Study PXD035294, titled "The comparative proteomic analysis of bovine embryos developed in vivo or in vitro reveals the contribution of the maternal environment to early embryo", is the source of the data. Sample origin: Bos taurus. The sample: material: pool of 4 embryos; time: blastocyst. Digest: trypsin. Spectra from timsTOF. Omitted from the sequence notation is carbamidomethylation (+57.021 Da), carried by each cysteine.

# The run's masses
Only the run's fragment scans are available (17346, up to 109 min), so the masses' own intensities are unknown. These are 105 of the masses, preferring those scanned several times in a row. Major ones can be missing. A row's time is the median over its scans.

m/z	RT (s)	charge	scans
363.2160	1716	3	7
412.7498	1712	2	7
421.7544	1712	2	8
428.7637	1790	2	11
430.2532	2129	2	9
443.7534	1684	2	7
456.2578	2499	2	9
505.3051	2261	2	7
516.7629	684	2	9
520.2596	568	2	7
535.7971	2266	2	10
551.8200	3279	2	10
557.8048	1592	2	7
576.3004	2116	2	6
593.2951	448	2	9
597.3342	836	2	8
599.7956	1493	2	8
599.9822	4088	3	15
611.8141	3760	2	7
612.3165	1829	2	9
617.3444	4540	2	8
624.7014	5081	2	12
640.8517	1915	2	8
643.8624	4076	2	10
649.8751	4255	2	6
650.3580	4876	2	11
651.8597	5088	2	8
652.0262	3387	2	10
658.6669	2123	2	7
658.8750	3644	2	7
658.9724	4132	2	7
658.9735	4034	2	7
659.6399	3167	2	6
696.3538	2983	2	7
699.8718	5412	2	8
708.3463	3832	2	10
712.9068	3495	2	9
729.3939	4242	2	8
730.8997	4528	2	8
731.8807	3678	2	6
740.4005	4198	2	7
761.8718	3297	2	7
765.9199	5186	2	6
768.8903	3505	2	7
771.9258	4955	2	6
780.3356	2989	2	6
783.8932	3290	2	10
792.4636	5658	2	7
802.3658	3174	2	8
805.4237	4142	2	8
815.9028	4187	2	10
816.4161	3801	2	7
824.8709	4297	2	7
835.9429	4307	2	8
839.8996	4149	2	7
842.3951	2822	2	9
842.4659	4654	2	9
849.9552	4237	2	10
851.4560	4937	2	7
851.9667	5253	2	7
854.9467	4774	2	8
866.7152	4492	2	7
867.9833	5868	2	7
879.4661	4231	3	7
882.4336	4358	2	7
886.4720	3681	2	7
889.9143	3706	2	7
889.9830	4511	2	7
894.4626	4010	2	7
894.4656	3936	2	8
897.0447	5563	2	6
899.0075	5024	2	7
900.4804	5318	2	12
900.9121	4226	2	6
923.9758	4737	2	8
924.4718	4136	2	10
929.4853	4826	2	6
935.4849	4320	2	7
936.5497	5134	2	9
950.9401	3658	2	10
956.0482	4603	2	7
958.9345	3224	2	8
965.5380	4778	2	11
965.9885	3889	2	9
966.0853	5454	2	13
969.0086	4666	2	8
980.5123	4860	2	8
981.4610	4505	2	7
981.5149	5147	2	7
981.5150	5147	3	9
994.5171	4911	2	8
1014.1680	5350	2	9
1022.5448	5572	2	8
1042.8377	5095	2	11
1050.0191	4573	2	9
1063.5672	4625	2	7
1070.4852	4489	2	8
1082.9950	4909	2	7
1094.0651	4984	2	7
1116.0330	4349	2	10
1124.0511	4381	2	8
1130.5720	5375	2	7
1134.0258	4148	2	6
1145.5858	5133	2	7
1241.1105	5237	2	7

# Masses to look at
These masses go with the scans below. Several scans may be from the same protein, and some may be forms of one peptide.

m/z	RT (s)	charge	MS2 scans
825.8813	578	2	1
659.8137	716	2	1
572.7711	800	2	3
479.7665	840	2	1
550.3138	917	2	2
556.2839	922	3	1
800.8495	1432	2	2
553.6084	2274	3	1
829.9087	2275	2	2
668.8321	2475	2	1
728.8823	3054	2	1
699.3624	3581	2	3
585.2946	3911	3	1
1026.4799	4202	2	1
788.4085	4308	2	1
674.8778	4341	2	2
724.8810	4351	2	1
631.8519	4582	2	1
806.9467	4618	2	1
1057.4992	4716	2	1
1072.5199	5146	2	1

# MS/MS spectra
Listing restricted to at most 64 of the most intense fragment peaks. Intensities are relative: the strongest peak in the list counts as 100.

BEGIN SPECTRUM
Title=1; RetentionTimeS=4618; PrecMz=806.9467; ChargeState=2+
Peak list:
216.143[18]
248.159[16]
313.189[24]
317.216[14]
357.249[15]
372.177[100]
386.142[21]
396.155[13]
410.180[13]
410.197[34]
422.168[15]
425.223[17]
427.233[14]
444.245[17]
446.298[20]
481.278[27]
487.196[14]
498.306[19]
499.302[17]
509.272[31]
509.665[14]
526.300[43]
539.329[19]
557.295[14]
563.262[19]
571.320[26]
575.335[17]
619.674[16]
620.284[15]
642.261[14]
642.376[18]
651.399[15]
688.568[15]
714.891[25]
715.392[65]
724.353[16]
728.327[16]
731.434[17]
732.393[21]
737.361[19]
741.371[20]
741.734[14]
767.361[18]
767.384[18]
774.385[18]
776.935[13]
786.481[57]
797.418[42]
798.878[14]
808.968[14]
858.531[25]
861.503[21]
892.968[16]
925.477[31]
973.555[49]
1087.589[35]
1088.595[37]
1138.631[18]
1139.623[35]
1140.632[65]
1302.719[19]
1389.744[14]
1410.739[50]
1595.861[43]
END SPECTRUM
ID: AIQNVNDGILEVLSK
ID confidence: confident, 99%
Protein: Steroid 17-alpha-hydroxylase/17,20 lyase (CYP17A1, P05185)
Marked peaks:
ion	m/z
b(3)	313.189
b(4)	427.233
y(4)	446.298
a(5)	498.306
b(5)-NH3	509.272
b(5)	526.300
y(5)	575.335
y(13)++	714.891
b(7)-H2O	737.361
y(8)	858.531
b(9)	925.477
y(9)	973.555
y(10)	1087.589
y(10) iso1	1088.595

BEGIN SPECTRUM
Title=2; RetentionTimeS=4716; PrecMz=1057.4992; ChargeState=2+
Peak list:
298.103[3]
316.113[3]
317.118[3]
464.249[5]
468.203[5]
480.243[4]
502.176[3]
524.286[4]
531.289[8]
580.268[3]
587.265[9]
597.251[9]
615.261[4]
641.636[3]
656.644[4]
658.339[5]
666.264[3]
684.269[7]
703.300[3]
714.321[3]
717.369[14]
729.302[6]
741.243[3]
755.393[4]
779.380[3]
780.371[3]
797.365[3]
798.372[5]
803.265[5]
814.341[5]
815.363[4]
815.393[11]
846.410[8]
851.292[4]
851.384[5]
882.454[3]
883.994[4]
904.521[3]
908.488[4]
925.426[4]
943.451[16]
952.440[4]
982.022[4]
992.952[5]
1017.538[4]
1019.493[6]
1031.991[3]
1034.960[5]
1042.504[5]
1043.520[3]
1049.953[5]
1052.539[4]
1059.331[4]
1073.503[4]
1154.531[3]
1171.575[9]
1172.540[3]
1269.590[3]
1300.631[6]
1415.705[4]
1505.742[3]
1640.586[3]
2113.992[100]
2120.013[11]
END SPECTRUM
ID: EGEEGLSLQVEPEWRNEL
ID confidence: confident, 99%
Protein: Putative helicase MOV-10 (MOV10, Q0V8H6)
Marked peaks:
ion	m/z
b(3)-H2O	298.103
b(3)	316.113
b(5)	502.176
y(4)	531.289
a(6)	587.265
b(6)-H2O	597.251
b(6)	615.261
y(5)	717.369
b(8)-H2O	797.365
y(6)	846.410
b(9)-H2O	925.426
b(9)	943.451
b(10)	1042.504
b(11)-NH3	1154.531
y(9)	1171.575
prec	2113.992

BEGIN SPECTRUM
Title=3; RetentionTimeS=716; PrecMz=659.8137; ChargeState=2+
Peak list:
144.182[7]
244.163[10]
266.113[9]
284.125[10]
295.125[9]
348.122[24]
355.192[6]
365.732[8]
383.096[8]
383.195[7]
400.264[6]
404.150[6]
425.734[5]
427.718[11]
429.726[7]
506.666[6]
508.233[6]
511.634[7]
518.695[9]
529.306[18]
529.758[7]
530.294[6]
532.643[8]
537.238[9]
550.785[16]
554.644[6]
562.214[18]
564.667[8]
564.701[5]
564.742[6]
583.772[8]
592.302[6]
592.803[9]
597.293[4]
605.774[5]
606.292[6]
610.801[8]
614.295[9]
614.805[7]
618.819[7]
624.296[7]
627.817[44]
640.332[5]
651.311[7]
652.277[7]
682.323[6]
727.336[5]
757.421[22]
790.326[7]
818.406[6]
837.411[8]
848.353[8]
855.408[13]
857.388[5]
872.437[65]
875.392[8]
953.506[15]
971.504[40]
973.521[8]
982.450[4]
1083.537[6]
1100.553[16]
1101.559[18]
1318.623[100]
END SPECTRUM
ID: AM[+15.9949]EVDVEERPK
ID confidence: confident, 99%
Protein: Nucleolar protein 16 (NOP16, Q5E996)
Marked peaks:
ion	m/z
y(2)	244.163
b(3)	348.122
y(3)	400.264
y(7)-H2O++	427.718
y(4)	529.306
y(9)++	550.785
b(5)	562.214
y(10)-CH4SO++	592.302
y(10)-CH4SO++ iso1	592.803
y(10)++	624.296
prec-CH4SO++	627.817
y(5)-H2O	640.332
prec-NH3++	651.311
y(6)	757.421
b(7)	790.326
y(7)-NH3	855.408
y(7)	872.437
y(8)-H2O	953.506
y(8)	971.504
y(9)-NH3	1083.537
y(9)	1100.553
y(9) iso1	1101.559
prec	1318.623

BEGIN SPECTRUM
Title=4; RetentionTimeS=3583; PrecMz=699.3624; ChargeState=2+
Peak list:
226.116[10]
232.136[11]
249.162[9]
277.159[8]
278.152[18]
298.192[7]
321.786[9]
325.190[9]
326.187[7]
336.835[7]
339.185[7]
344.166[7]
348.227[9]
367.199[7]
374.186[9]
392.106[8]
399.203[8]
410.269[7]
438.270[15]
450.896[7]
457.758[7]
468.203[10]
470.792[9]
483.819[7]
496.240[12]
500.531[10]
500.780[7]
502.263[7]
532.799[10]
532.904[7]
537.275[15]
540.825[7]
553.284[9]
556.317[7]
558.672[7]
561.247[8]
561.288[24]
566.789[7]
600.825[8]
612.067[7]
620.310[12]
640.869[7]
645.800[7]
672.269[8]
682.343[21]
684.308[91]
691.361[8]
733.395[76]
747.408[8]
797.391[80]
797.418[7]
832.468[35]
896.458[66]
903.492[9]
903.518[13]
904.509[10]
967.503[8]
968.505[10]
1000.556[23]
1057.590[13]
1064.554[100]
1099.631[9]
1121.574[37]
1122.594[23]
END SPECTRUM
ID: YLGPAVLM[+15.9949]QAYR
ID confidence: confident, 99%
Protein: Succinate dehydrogenase [ubiquinone] iron-sulfur subunit, mitochondrial (SDHB, Q3T189)
Marked peaks:
ion	m/z
GPA internal	226.116
a(2)	249.162
y(6)-CH4SO++	367.199
y(6)++	399.203
b(5)	502.263
y(4)	537.275
y(10)++	561.288
y(5)-CH4SO	620.310
y(5)	684.308
y(6)-CH4SO	733.395
y(6)	797.391
y(7)-CH4SO	832.468
y(7)	896.458
y(8)	967.503
y(8) iso1	968.505
y(9)-CH4SO	1000.556
y(9)	1064.554
y(10)	1121.574

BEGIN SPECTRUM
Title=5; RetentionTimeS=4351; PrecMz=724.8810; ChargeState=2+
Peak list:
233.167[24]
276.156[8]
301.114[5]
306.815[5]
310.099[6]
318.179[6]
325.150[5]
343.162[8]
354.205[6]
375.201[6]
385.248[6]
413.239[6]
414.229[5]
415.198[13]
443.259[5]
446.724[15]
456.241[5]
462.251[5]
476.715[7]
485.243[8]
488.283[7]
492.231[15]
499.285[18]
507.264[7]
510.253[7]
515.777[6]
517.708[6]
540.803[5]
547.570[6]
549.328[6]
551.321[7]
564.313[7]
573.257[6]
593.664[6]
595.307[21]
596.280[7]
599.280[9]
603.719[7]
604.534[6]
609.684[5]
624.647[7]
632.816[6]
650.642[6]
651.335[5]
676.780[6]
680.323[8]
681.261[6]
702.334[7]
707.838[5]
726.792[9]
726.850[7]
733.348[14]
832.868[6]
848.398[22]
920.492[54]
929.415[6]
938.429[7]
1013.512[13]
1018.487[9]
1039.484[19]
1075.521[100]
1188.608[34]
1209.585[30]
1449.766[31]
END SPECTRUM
ID: LFIGGLNLETDEK
ID confidence: confident, 99%
Protein: RNA-binding motif protein, X chromosome (RBMX, Q29RT0)
Marked peaks:
ion	m/z
a(2)	233.167
y(2)	276.156
FIG internal	318.179
FIGG internal	375.201
b(5)	488.283
y(4)	492.231
y(7)	848.398
y(9)	1018.487
y(10)	1075.521
y(11)	1188.608

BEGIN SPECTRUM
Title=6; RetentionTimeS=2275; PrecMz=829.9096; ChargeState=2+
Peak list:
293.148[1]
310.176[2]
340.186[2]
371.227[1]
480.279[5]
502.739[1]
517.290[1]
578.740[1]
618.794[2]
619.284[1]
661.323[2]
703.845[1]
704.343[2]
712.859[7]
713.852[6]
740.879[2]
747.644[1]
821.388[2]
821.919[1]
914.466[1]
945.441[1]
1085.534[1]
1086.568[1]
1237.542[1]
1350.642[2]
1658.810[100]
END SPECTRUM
ID: YAPIEGNRYDGIYK
ID confidence: probable, 90%
Protein: E3 ubiquitin-protein ligase UHRF1 (UHRF1, A7E320)
Marked peaks:
ion	m/z
y(2)-NH3	293.148
y(2)	310.176
y(4)	480.279
y(12)-H2O++	703.845
y(12)-NH3++	704.343
y(12)++	712.859
prec-NH3++	821.388
y(7)	914.466
y(9)	1085.534
prec	1658.810

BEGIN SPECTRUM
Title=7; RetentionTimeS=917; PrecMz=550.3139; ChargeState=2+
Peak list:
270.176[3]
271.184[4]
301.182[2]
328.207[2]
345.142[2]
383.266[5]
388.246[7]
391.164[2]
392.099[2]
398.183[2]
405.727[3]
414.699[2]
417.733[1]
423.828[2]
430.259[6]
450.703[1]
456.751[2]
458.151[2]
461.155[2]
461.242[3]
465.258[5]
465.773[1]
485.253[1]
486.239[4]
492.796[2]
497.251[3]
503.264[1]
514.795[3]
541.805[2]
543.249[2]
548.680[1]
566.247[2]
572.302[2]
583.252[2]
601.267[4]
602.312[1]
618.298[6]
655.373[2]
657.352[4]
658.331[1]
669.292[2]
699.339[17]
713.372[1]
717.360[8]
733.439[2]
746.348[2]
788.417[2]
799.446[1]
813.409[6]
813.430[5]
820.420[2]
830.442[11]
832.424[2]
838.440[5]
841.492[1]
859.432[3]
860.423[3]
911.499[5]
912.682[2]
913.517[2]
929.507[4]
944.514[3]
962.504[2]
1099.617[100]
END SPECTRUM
ID: AVVIVDDRGR
ID confidence: confident, 99%
Protein: Splicing factor proline and glutamine rich (SFPQ, E1BQ37)
Marked peaks:
ion	m/z
b(3)	270.176
b(4)	383.266
y(3)	388.246
y(8)-NH3++	456.751
y(8)++	465.258
y(4)-H2O	485.253
y(4)-NH3	486.239
y(4)	503.264
y(9)++	514.795
prec-NH3++	541.805
y(5)-NH3	601.267
y(5)	618.298
y(6)-H2O	699.339
y(6)	717.360
y(7)-NH3	813.430
y(7)	830.442
y(8)-H2O	911.499
y(8)	929.507
prec	1099.617
Probable second peptide in the scan: M[+15.9949]LHVGDPSVK (2+, m/z 549.78): b(3) 398.183, b(4) 497.251, y(6) 602.312, y(8) 838.440

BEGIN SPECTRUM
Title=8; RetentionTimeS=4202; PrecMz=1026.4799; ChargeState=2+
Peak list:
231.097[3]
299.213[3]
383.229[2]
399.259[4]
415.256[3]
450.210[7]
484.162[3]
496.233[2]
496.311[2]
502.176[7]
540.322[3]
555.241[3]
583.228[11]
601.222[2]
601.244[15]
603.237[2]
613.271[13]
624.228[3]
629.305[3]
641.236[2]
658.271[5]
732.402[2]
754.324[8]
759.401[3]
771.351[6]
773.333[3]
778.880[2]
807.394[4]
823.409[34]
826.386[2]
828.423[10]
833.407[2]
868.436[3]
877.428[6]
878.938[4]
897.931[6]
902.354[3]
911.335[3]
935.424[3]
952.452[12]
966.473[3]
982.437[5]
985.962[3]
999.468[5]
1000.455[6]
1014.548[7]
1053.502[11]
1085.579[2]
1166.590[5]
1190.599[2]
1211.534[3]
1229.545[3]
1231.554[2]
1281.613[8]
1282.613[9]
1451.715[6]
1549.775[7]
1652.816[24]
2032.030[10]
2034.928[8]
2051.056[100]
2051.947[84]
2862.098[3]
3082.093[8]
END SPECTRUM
ID: EEENVGIDITEPLYM[+15.9949]QR
ID confidence: confident, 99%
Protein: DNA replication licensing factor MCM4 (MCM4, A0AAA9S1P6)
Marked peaks:
ion	m/z
a(2)	231.097
y(3)	450.210
b(4)-H2O	484.162
b(4)	502.176
b(5)-H2O	583.228
b(5)	601.244
y(4)	613.271
b(6)-NH3	641.236
b(6)	658.271
b(7)-NH3	754.324
b(7)	771.351
y(6)	823.409
y(7)-NH3	935.424
y(7)	952.452
b(9)-NH3	982.437
b(9)	999.468
y(8)	1053.502
y(9)	1166.590
b(11)-H2O	1211.534
b(11)	1229.545
y(10)	1281.613
y(10) iso1	1282.613
y(12)	1451.715
prec	2051.947
Probable second peptide in the scan: ILATPPEEDAPSVDITNIR (2+, m/z 1026.03): b(4) 399.259, b(5) 496.311, b(9) 966.473, y(9) 1014.548, y(15) 1652.816

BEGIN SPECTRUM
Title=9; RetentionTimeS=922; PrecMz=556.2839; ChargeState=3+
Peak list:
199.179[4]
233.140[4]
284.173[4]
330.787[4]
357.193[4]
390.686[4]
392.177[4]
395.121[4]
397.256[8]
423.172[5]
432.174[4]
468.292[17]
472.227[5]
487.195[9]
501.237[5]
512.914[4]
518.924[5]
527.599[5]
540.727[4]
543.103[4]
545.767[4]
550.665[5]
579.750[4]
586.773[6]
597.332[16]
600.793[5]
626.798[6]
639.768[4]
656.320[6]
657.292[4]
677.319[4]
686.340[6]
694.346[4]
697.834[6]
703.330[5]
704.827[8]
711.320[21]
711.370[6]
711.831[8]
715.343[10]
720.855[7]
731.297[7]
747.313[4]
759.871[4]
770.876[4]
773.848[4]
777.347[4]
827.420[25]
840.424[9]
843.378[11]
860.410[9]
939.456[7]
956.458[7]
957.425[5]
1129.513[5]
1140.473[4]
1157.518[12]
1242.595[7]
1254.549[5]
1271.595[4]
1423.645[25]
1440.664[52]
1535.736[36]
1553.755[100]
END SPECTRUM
ID: ILEREGEENEALHK
ID confidence: confident, 99%
Protein: Ubiquitin carboxyl-terminal hydrolase 48 (USP48, A0AAA9TUA9)
Marked peaks:
ion	m/z
a(2)	199.179
y(2)	284.173
y(3)	397.256
y(4)	468.292
y(5)	597.332
b(11)-H2O++	626.798
y(11)++	656.320
y(6)-NH3	694.346
y(6)	711.370
y(12)-H2O++	711.831
b(7)	827.420
y(7)	840.424
b(8)-NH3	939.456
b(8)	956.458
y(12)-NH3	1423.645
y(12)	1440.664
y(13)-H2O	1535.736
y(13)	1553.755

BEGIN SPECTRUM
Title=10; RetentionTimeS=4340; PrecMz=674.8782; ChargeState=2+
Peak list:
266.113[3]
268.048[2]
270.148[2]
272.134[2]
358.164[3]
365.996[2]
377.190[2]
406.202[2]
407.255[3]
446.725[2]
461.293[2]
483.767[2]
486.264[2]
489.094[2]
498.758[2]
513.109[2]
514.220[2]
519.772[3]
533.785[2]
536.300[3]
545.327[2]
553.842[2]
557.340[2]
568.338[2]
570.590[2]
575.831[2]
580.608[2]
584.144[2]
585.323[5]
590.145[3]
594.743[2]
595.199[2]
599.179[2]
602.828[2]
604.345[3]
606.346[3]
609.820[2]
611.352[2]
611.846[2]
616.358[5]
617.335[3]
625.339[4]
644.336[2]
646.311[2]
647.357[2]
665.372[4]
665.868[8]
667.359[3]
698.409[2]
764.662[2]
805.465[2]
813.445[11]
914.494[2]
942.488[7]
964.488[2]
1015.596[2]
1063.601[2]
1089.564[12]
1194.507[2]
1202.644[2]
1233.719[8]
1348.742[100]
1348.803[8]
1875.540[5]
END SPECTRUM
ID: DRLVTLDEFLK
ID confidence: confident, 99%
Protein: Nucleobindin 2 (NUCB2, F6Q8A8)
Marked peaks:
ion	m/z
b(2)	272.134
y(4)	536.300
prec-H2O++	665.868
b(6)	698.409
b(7)	813.445
a(8)	914.494
b(8)	942.488
b(9)	1089.564
b(10)	1202.644
y(10)	1233.719
prec	1348.742

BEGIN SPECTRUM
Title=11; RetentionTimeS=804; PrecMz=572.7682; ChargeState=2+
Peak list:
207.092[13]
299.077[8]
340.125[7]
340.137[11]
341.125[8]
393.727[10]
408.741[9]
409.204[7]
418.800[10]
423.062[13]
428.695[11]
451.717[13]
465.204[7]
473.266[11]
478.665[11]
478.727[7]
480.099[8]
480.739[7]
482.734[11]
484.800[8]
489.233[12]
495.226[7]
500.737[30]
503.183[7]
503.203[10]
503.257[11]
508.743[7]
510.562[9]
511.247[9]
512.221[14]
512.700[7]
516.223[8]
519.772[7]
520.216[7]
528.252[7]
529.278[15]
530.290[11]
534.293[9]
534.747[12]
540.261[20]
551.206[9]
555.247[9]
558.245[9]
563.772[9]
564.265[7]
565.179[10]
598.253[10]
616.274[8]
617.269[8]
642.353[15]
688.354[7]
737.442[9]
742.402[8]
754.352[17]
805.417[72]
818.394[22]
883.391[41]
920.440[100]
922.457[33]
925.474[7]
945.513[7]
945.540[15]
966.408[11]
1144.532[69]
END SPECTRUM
ID: SHDYLPQER
ID confidence: confident, 98%
Protein: Putative helicase MOV-10 (MOV10, Q0V8H6)
Marked peaks:
ion	m/z
b(3)	340.125
y(7)-H2O++	451.717
DYLP internal	489.233
b(4)	503.183
y(4)	529.278
prec-H2O++	563.772
prec-NH3++	564.265
b(5)-H2O	598.253
b(5)	616.274
y(5)	642.353
y(6)	805.417
y(7)	920.440
prec	1144.532

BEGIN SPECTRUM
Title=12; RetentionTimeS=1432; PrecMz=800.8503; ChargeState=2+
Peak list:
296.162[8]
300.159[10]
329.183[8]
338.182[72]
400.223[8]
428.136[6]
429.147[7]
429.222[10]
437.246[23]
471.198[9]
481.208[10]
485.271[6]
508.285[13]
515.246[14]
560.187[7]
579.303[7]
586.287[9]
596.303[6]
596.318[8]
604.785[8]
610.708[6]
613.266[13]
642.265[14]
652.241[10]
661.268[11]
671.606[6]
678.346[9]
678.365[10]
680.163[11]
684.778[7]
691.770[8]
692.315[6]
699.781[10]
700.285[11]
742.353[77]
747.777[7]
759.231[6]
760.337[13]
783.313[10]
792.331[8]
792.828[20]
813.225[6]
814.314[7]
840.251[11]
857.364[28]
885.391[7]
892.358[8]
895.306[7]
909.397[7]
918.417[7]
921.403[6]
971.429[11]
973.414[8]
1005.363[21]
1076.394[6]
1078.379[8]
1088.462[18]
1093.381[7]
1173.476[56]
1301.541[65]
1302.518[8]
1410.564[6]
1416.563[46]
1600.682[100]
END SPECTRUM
ID: ALDQSDNDM[+15.9949]SAVYR
ID confidence: confident, 99%
Protein: Cytokine-like nuclear factor N-PAC (GLYR1, A4FUF0)
Marked peaks:
ion	m/z
b(3)	300.159
y(2)	338.182
y(3)	437.246
y(4)	508.285
b(5)	515.246
y(11)-H2O++	642.265
y(12)-H2O++	699.781
y(12)-NH3++	700.285
y(6)	742.353
prec-NH3++	792.331
y(8)	971.429
b(10)-NH3	1076.394
y(10)	1173.476
y(11)	1301.541
y(12)	1416.563
prec	1600.682

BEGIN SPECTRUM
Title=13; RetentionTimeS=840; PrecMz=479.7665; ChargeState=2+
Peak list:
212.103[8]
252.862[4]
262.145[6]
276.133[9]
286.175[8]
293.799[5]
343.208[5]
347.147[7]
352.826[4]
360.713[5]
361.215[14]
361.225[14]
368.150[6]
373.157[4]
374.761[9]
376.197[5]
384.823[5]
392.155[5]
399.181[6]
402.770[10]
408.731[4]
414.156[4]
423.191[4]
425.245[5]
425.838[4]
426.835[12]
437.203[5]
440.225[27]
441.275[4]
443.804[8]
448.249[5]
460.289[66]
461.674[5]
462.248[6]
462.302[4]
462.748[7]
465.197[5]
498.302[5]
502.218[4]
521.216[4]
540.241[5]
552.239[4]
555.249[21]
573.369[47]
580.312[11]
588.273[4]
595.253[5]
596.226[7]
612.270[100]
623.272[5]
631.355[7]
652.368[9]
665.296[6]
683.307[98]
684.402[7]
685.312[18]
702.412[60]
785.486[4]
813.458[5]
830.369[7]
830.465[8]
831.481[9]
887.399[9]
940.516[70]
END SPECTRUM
ID: QQEIVVSR
ID confidence: confident, 99%
Protein: Splicing factor 3B subunit 3 (SF3B3, A0JN52)
Marked peaks:
ion	m/z
VVS internal	286.175
y(3)-H2O	343.208
y(3)	361.215
b(3)-H2O	368.150
y(4)	460.289
y(5)	573.369
b(5)-H2O	580.312
y(6)-H2O	684.402
y(6)	702.412
y(7)-NH3	813.458
y(7)	830.465

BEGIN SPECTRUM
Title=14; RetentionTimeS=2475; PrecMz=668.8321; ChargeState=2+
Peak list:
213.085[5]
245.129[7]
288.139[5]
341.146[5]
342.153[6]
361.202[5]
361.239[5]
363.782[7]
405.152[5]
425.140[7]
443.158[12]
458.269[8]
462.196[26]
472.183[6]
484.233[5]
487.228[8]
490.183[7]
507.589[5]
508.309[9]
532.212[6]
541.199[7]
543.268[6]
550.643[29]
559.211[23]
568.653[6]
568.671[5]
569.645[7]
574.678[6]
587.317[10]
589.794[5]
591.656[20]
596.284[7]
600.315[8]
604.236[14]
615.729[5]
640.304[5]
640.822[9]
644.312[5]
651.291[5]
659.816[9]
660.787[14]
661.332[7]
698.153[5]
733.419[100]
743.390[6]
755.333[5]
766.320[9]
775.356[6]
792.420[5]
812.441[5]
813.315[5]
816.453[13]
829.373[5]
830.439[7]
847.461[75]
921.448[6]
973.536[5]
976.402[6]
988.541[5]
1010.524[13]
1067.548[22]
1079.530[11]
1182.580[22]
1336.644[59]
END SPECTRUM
ID: GPDGYNPQFITK
ID confidence: confident, 99%
Protein: Putative helicase MOV-10 (MOV10, Q0V8H6)
Marked peaks:
ion	m/z
y(3)	361.239
a(5)	462.196
b(5)-H2O	472.183
NPQF internal	487.228
b(5)	490.183
y(4)	508.309
PQFIT internal	587.317
b(6)	604.236
y(11)++	640.304
prec-H2O++	659.816
y(6)	733.419
y(7)-NH3	830.439
y(7)	847.461
b(9)	976.402
y(8)	1010.524
y(9)	1067.548
y(10)	1182.580
prec	1336.644

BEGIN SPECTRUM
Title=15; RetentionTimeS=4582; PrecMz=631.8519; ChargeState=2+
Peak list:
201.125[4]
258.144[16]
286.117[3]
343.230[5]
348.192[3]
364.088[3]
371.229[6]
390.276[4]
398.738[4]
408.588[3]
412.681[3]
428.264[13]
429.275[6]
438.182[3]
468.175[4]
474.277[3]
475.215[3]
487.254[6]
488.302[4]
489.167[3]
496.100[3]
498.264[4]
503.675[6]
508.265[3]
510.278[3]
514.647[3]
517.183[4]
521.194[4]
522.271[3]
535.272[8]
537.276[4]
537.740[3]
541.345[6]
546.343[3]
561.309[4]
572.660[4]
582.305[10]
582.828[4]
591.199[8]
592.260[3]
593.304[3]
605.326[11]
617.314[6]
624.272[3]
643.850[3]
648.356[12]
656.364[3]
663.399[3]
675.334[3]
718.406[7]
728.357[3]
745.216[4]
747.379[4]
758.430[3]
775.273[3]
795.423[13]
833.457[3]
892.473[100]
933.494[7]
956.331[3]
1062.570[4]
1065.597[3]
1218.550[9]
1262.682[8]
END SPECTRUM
ID: KELRAFSQQR
ID confidence: possible, 40%
Protein: Prickle planar cell polarity protein 3 (PRICKLE3, F6QKQ1), if the peptide is right
Marked peaks:
ion	m/z
b(2)	258.144
a(3)	343.230
b(3)	371.229
y(7)	892.473

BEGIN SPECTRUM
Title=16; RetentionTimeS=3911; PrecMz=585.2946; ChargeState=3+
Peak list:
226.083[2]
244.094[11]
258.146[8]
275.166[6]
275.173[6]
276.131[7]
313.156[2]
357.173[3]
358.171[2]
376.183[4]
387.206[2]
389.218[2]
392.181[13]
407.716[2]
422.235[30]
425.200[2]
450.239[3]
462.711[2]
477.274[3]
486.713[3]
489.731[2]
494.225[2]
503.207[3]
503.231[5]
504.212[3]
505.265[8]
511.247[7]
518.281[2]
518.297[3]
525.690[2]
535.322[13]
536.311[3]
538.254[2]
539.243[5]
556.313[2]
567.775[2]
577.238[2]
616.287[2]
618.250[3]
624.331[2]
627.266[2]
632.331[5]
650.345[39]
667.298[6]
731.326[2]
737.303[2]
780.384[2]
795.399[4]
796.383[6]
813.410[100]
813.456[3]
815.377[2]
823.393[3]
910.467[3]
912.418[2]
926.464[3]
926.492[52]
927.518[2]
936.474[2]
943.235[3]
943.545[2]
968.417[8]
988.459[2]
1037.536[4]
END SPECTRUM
ID: QDLAQEKTQATEVHR
ID confidence: unlikely, 30%
Protein: Envoplakin (EVPL, E1B9N6), if the peptide is right
Marked peaks:
ion	m/z
b(2)-H2O	226.083
b(2)	244.094
b(3)	357.173
b(5)-H2O	538.254
b(5)-NH3	539.243
b(6)-H2O	667.298
b(7)-H2O	795.399
b(7)-NH3	796.383
b(7)	813.410
y(7)-NH3	823.393

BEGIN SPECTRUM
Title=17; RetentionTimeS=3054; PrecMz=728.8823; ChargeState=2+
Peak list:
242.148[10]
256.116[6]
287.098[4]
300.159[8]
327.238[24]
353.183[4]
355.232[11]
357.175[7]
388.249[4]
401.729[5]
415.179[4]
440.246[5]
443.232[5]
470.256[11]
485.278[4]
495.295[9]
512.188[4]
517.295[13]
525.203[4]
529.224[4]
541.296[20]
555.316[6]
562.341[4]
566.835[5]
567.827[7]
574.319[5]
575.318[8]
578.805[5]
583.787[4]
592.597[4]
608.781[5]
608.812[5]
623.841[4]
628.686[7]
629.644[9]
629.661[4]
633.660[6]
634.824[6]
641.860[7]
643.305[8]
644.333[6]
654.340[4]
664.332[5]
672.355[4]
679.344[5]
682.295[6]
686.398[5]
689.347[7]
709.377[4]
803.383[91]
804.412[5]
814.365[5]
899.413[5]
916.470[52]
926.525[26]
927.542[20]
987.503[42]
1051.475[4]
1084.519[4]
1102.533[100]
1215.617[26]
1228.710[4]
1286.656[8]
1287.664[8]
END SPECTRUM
ID: VAAIDALNDGELQK
ID confidence: confident, 99%
Protein: Heat shock 70kD protein binding protein (ST13, A7E3S8)
Marked peaks:
ion	m/z
b(3)	242.148
NDG internal	287.098
a(4)	327.238
b(4)	355.232
y(3)	388.249
DGEL internal	415.179
b(5)	470.256
y(4)	517.295
b(6)	541.296
y(5)	574.319
y(12)-H2O++	634.824
y(13)++	679.344
y(6)	689.347
y(7)	803.383
y(8)	916.470
y(9)	987.503
y(10)-H2O	1084.519
y(10)	1102.533
y(11)	1215.617
y(12)	1286.656
y(12) iso1	1287.664

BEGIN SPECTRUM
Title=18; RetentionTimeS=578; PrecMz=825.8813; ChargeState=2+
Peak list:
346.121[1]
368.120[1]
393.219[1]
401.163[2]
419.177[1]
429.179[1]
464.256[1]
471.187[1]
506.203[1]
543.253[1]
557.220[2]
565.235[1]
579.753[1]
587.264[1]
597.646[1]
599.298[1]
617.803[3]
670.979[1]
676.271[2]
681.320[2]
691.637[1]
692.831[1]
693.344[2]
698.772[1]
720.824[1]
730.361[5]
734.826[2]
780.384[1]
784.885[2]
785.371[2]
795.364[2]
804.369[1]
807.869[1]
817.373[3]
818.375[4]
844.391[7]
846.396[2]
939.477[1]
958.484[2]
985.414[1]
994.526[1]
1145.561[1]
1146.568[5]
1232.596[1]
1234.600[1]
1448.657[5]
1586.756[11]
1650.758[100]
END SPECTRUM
ID: TTSESSTLNHEAVM[+15.9949]K
ID confidence: confident, 99%
Protein: Deoxynucleotidyltransferase terminal-interacting protein 2 (DNTTIP2, Q0P5H2)
Marked peaks:
ion	m/z
y(3)	393.219
b(4)-H2O	401.163
b(4)	419.177
y(4)	464.256
b(5)	506.203
b(7)-H2O	676.271
y(12)++	681.320
y(6)	730.361
prec-NH3++	817.373
y(7)	844.391
y(8)-H2O	939.477
y(9)-CH4SO	994.526
y(10)	1145.561
y(11)	1232.596
y(13)	1448.657
prec	1650.758

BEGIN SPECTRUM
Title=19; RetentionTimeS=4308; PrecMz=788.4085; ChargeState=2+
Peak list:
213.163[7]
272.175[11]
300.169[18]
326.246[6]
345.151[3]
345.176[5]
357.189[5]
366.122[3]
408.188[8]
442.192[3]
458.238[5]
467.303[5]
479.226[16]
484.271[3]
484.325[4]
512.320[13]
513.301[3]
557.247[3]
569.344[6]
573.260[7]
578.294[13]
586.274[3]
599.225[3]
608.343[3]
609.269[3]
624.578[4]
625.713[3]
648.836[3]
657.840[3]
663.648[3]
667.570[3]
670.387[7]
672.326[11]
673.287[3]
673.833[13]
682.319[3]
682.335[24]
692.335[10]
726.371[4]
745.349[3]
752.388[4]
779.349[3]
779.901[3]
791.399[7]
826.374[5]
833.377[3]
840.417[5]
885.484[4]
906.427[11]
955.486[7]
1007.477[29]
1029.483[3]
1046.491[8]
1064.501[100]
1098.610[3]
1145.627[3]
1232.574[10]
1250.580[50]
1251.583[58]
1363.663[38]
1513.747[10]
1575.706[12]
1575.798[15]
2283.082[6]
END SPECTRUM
ID: LVIWGTDVNVATCK
ID confidence: confident, 99%
Protein: DNA replication licensing factor MCM4 (MCM4, A0AAA9S1P6)
Marked peaks:
ion	m/z
IW-CO internal	272.175
IW internal	300.169
b(3)	326.246
WGT internal	345.151
IWG internal	357.189
y(3)	408.188
IWGT internal	458.238
y(4)	479.226
a(4)	484.325
b(4)	512.320
b(5)	569.344
y(5)	578.294
b(6)	670.387
y(12)++	682.335
y(6)	692.335
prec-NH3++	779.901
y(7)	791.399
y(8)	906.427
y(9)	1007.477
y(10)-H2O	1046.491
y(10)	1064.501
y(11)-H2O	1232.574
y(11)	1250.580
y(11) iso1	1251.583
y(12)	1363.663

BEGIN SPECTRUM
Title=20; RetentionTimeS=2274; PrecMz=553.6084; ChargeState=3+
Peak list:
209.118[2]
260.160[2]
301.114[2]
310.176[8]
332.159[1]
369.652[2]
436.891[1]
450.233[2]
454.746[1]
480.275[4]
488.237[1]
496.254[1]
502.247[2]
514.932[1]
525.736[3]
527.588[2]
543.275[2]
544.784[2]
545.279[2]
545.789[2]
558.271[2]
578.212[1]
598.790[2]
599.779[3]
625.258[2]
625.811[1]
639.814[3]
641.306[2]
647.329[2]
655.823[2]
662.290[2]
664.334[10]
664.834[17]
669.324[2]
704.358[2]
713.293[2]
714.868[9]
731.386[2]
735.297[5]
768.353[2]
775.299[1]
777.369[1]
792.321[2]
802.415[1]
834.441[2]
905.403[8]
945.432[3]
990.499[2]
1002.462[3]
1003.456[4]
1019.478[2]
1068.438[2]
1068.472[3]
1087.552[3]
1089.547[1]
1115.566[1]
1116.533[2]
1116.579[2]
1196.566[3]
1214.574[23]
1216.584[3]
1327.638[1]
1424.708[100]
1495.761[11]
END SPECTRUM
ID: YAPIEGNRYDGIYK
ID confidence: confident, 99%
Protein: E3 ubiquitin-protein ligase UHRF1 (UHRF1, A7E320)
Marked peaks:
ion	m/z
EGN internal	301.114
y(2)	310.176
b(3)	332.159
y(4)	480.275
y(9)++	543.275
y(10)-H2O++	598.790
y(11)-NH3++	655.823
y(11)++	664.334
y(12)-NH3++	704.358
y(10)-H2O	1196.566
y(10)	1214.574
y(11)	1327.638
y(12)	1424.708
y(13)	1495.761

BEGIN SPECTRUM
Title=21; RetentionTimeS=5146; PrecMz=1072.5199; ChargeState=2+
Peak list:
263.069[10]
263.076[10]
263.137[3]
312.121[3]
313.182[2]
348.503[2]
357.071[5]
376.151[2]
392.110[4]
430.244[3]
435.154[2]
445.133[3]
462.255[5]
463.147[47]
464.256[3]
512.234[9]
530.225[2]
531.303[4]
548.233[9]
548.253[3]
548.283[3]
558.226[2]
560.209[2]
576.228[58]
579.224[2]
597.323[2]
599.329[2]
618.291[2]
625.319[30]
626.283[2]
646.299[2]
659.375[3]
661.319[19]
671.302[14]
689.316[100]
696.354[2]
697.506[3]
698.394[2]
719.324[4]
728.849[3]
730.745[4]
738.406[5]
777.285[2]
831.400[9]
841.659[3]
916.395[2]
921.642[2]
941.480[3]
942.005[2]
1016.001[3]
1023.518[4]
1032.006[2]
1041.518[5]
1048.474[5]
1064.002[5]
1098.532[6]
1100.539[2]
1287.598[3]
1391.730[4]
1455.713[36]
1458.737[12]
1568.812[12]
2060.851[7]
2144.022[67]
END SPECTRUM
ID: DM[+15.9949]EALLPLM[+31.9898]NMVIYSIDK
ID confidence: unlikely, 25%
Alternatives: DM[+15.9949]EALLPLMNM[+31.9898]VIYSIDK, unlikely, 15%
The site of the modification is ambiguous.
Protein: PAT complex subunit CCDC47 (CCDC47, Q3ZC50), if the peptide is right
Marked peaks under the best match:
ion	m/z
b(2)	263.069
b(3)	392.110
a(4)	435.154
b(4)-H2O	445.133
y(4)	462.255
b(4)	463.147
b(5)-CH4SO	512.234
a(5)	548.233
b(5)-H2O	558.226
b(5)	576.228
y(5)	625.319
a(6)	661.319
b(6)-H2O	671.302
b(6)	689.316
y(6)	738.406
y(16)++	941.480
prec-NH3++	1064.002
y(12)	1455.713
y(13)	1568.812
prec	2144.022

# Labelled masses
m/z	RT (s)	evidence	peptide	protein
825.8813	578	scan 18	TTSESSTLNHEAVM[+15.9949]K	DNTTIP2
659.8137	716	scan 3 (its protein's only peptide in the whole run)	AM[+15.9949]EVDVEERPK	NOP16 (rests on one peptide)
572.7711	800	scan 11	SHDYLPQER	MOV10
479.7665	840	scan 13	QQEIVVSR	SF3B3
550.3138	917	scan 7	AVVIVDDRGR	SFPQ
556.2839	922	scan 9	ILEREGEENEALHK	USP48
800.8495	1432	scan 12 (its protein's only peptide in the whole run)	ALDQSDNDM[+15.9949]SAVYR	GLYR1 (rests on one peptide)
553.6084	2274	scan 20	YAPIEGNRYDGIYK	UHRF1
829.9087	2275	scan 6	YAPIEGNRYDGIYK	UHRF1
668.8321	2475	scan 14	GPDGYNPQFITK	MOV10
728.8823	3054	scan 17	VAAIDALNDGELQK	ST13
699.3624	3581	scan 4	YLGPAVLM[+15.9949]QAYR	SDHB
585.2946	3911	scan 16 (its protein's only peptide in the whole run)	QDLAQEKTQATEVHR (only a guess)	EVPL, if the peptide is right (rests on one peptide)
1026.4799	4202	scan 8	EEENVGIDITEPLYM[+15.9949]QR	MCM4
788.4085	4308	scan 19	LVIWGTDVNVATCK	MCM4
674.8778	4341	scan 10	DRLVTLDEFLK	NUCB2
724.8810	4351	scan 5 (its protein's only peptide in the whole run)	LFIGGLNLETDEK	RBMX (rests on one peptide)
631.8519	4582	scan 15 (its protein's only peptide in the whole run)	KELRAFSQQR (only a guess)	PRICKLE3, if the peptide is right (rests on one peptide)
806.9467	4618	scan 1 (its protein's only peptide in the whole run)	AIQNVNDGILEVLSK	CYP17A1 (rests on one peptide)
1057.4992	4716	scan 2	EGEEGLSLQVEPEWRNEL	MOV10
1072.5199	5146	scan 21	DM[+15.9949]EALLPLM[+31.9898]NMVIYSIDK (only a guess)	CCDC47, if the peptide is right

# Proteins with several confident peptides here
- Scans 2, 11 and 14: 3 peptides of Putative helicase MOV-10 (MOV10, Q0V8H6). These scans cover residues 716-727 and 977-1003 of its 1003 residues.
- Scans 8 and 19: 2 peptides of DNA replication licensing factor MCM4 (MCM4, A0AAA9S1P6). These scans cover residues 172-185 and 202-218 of its 885 residues.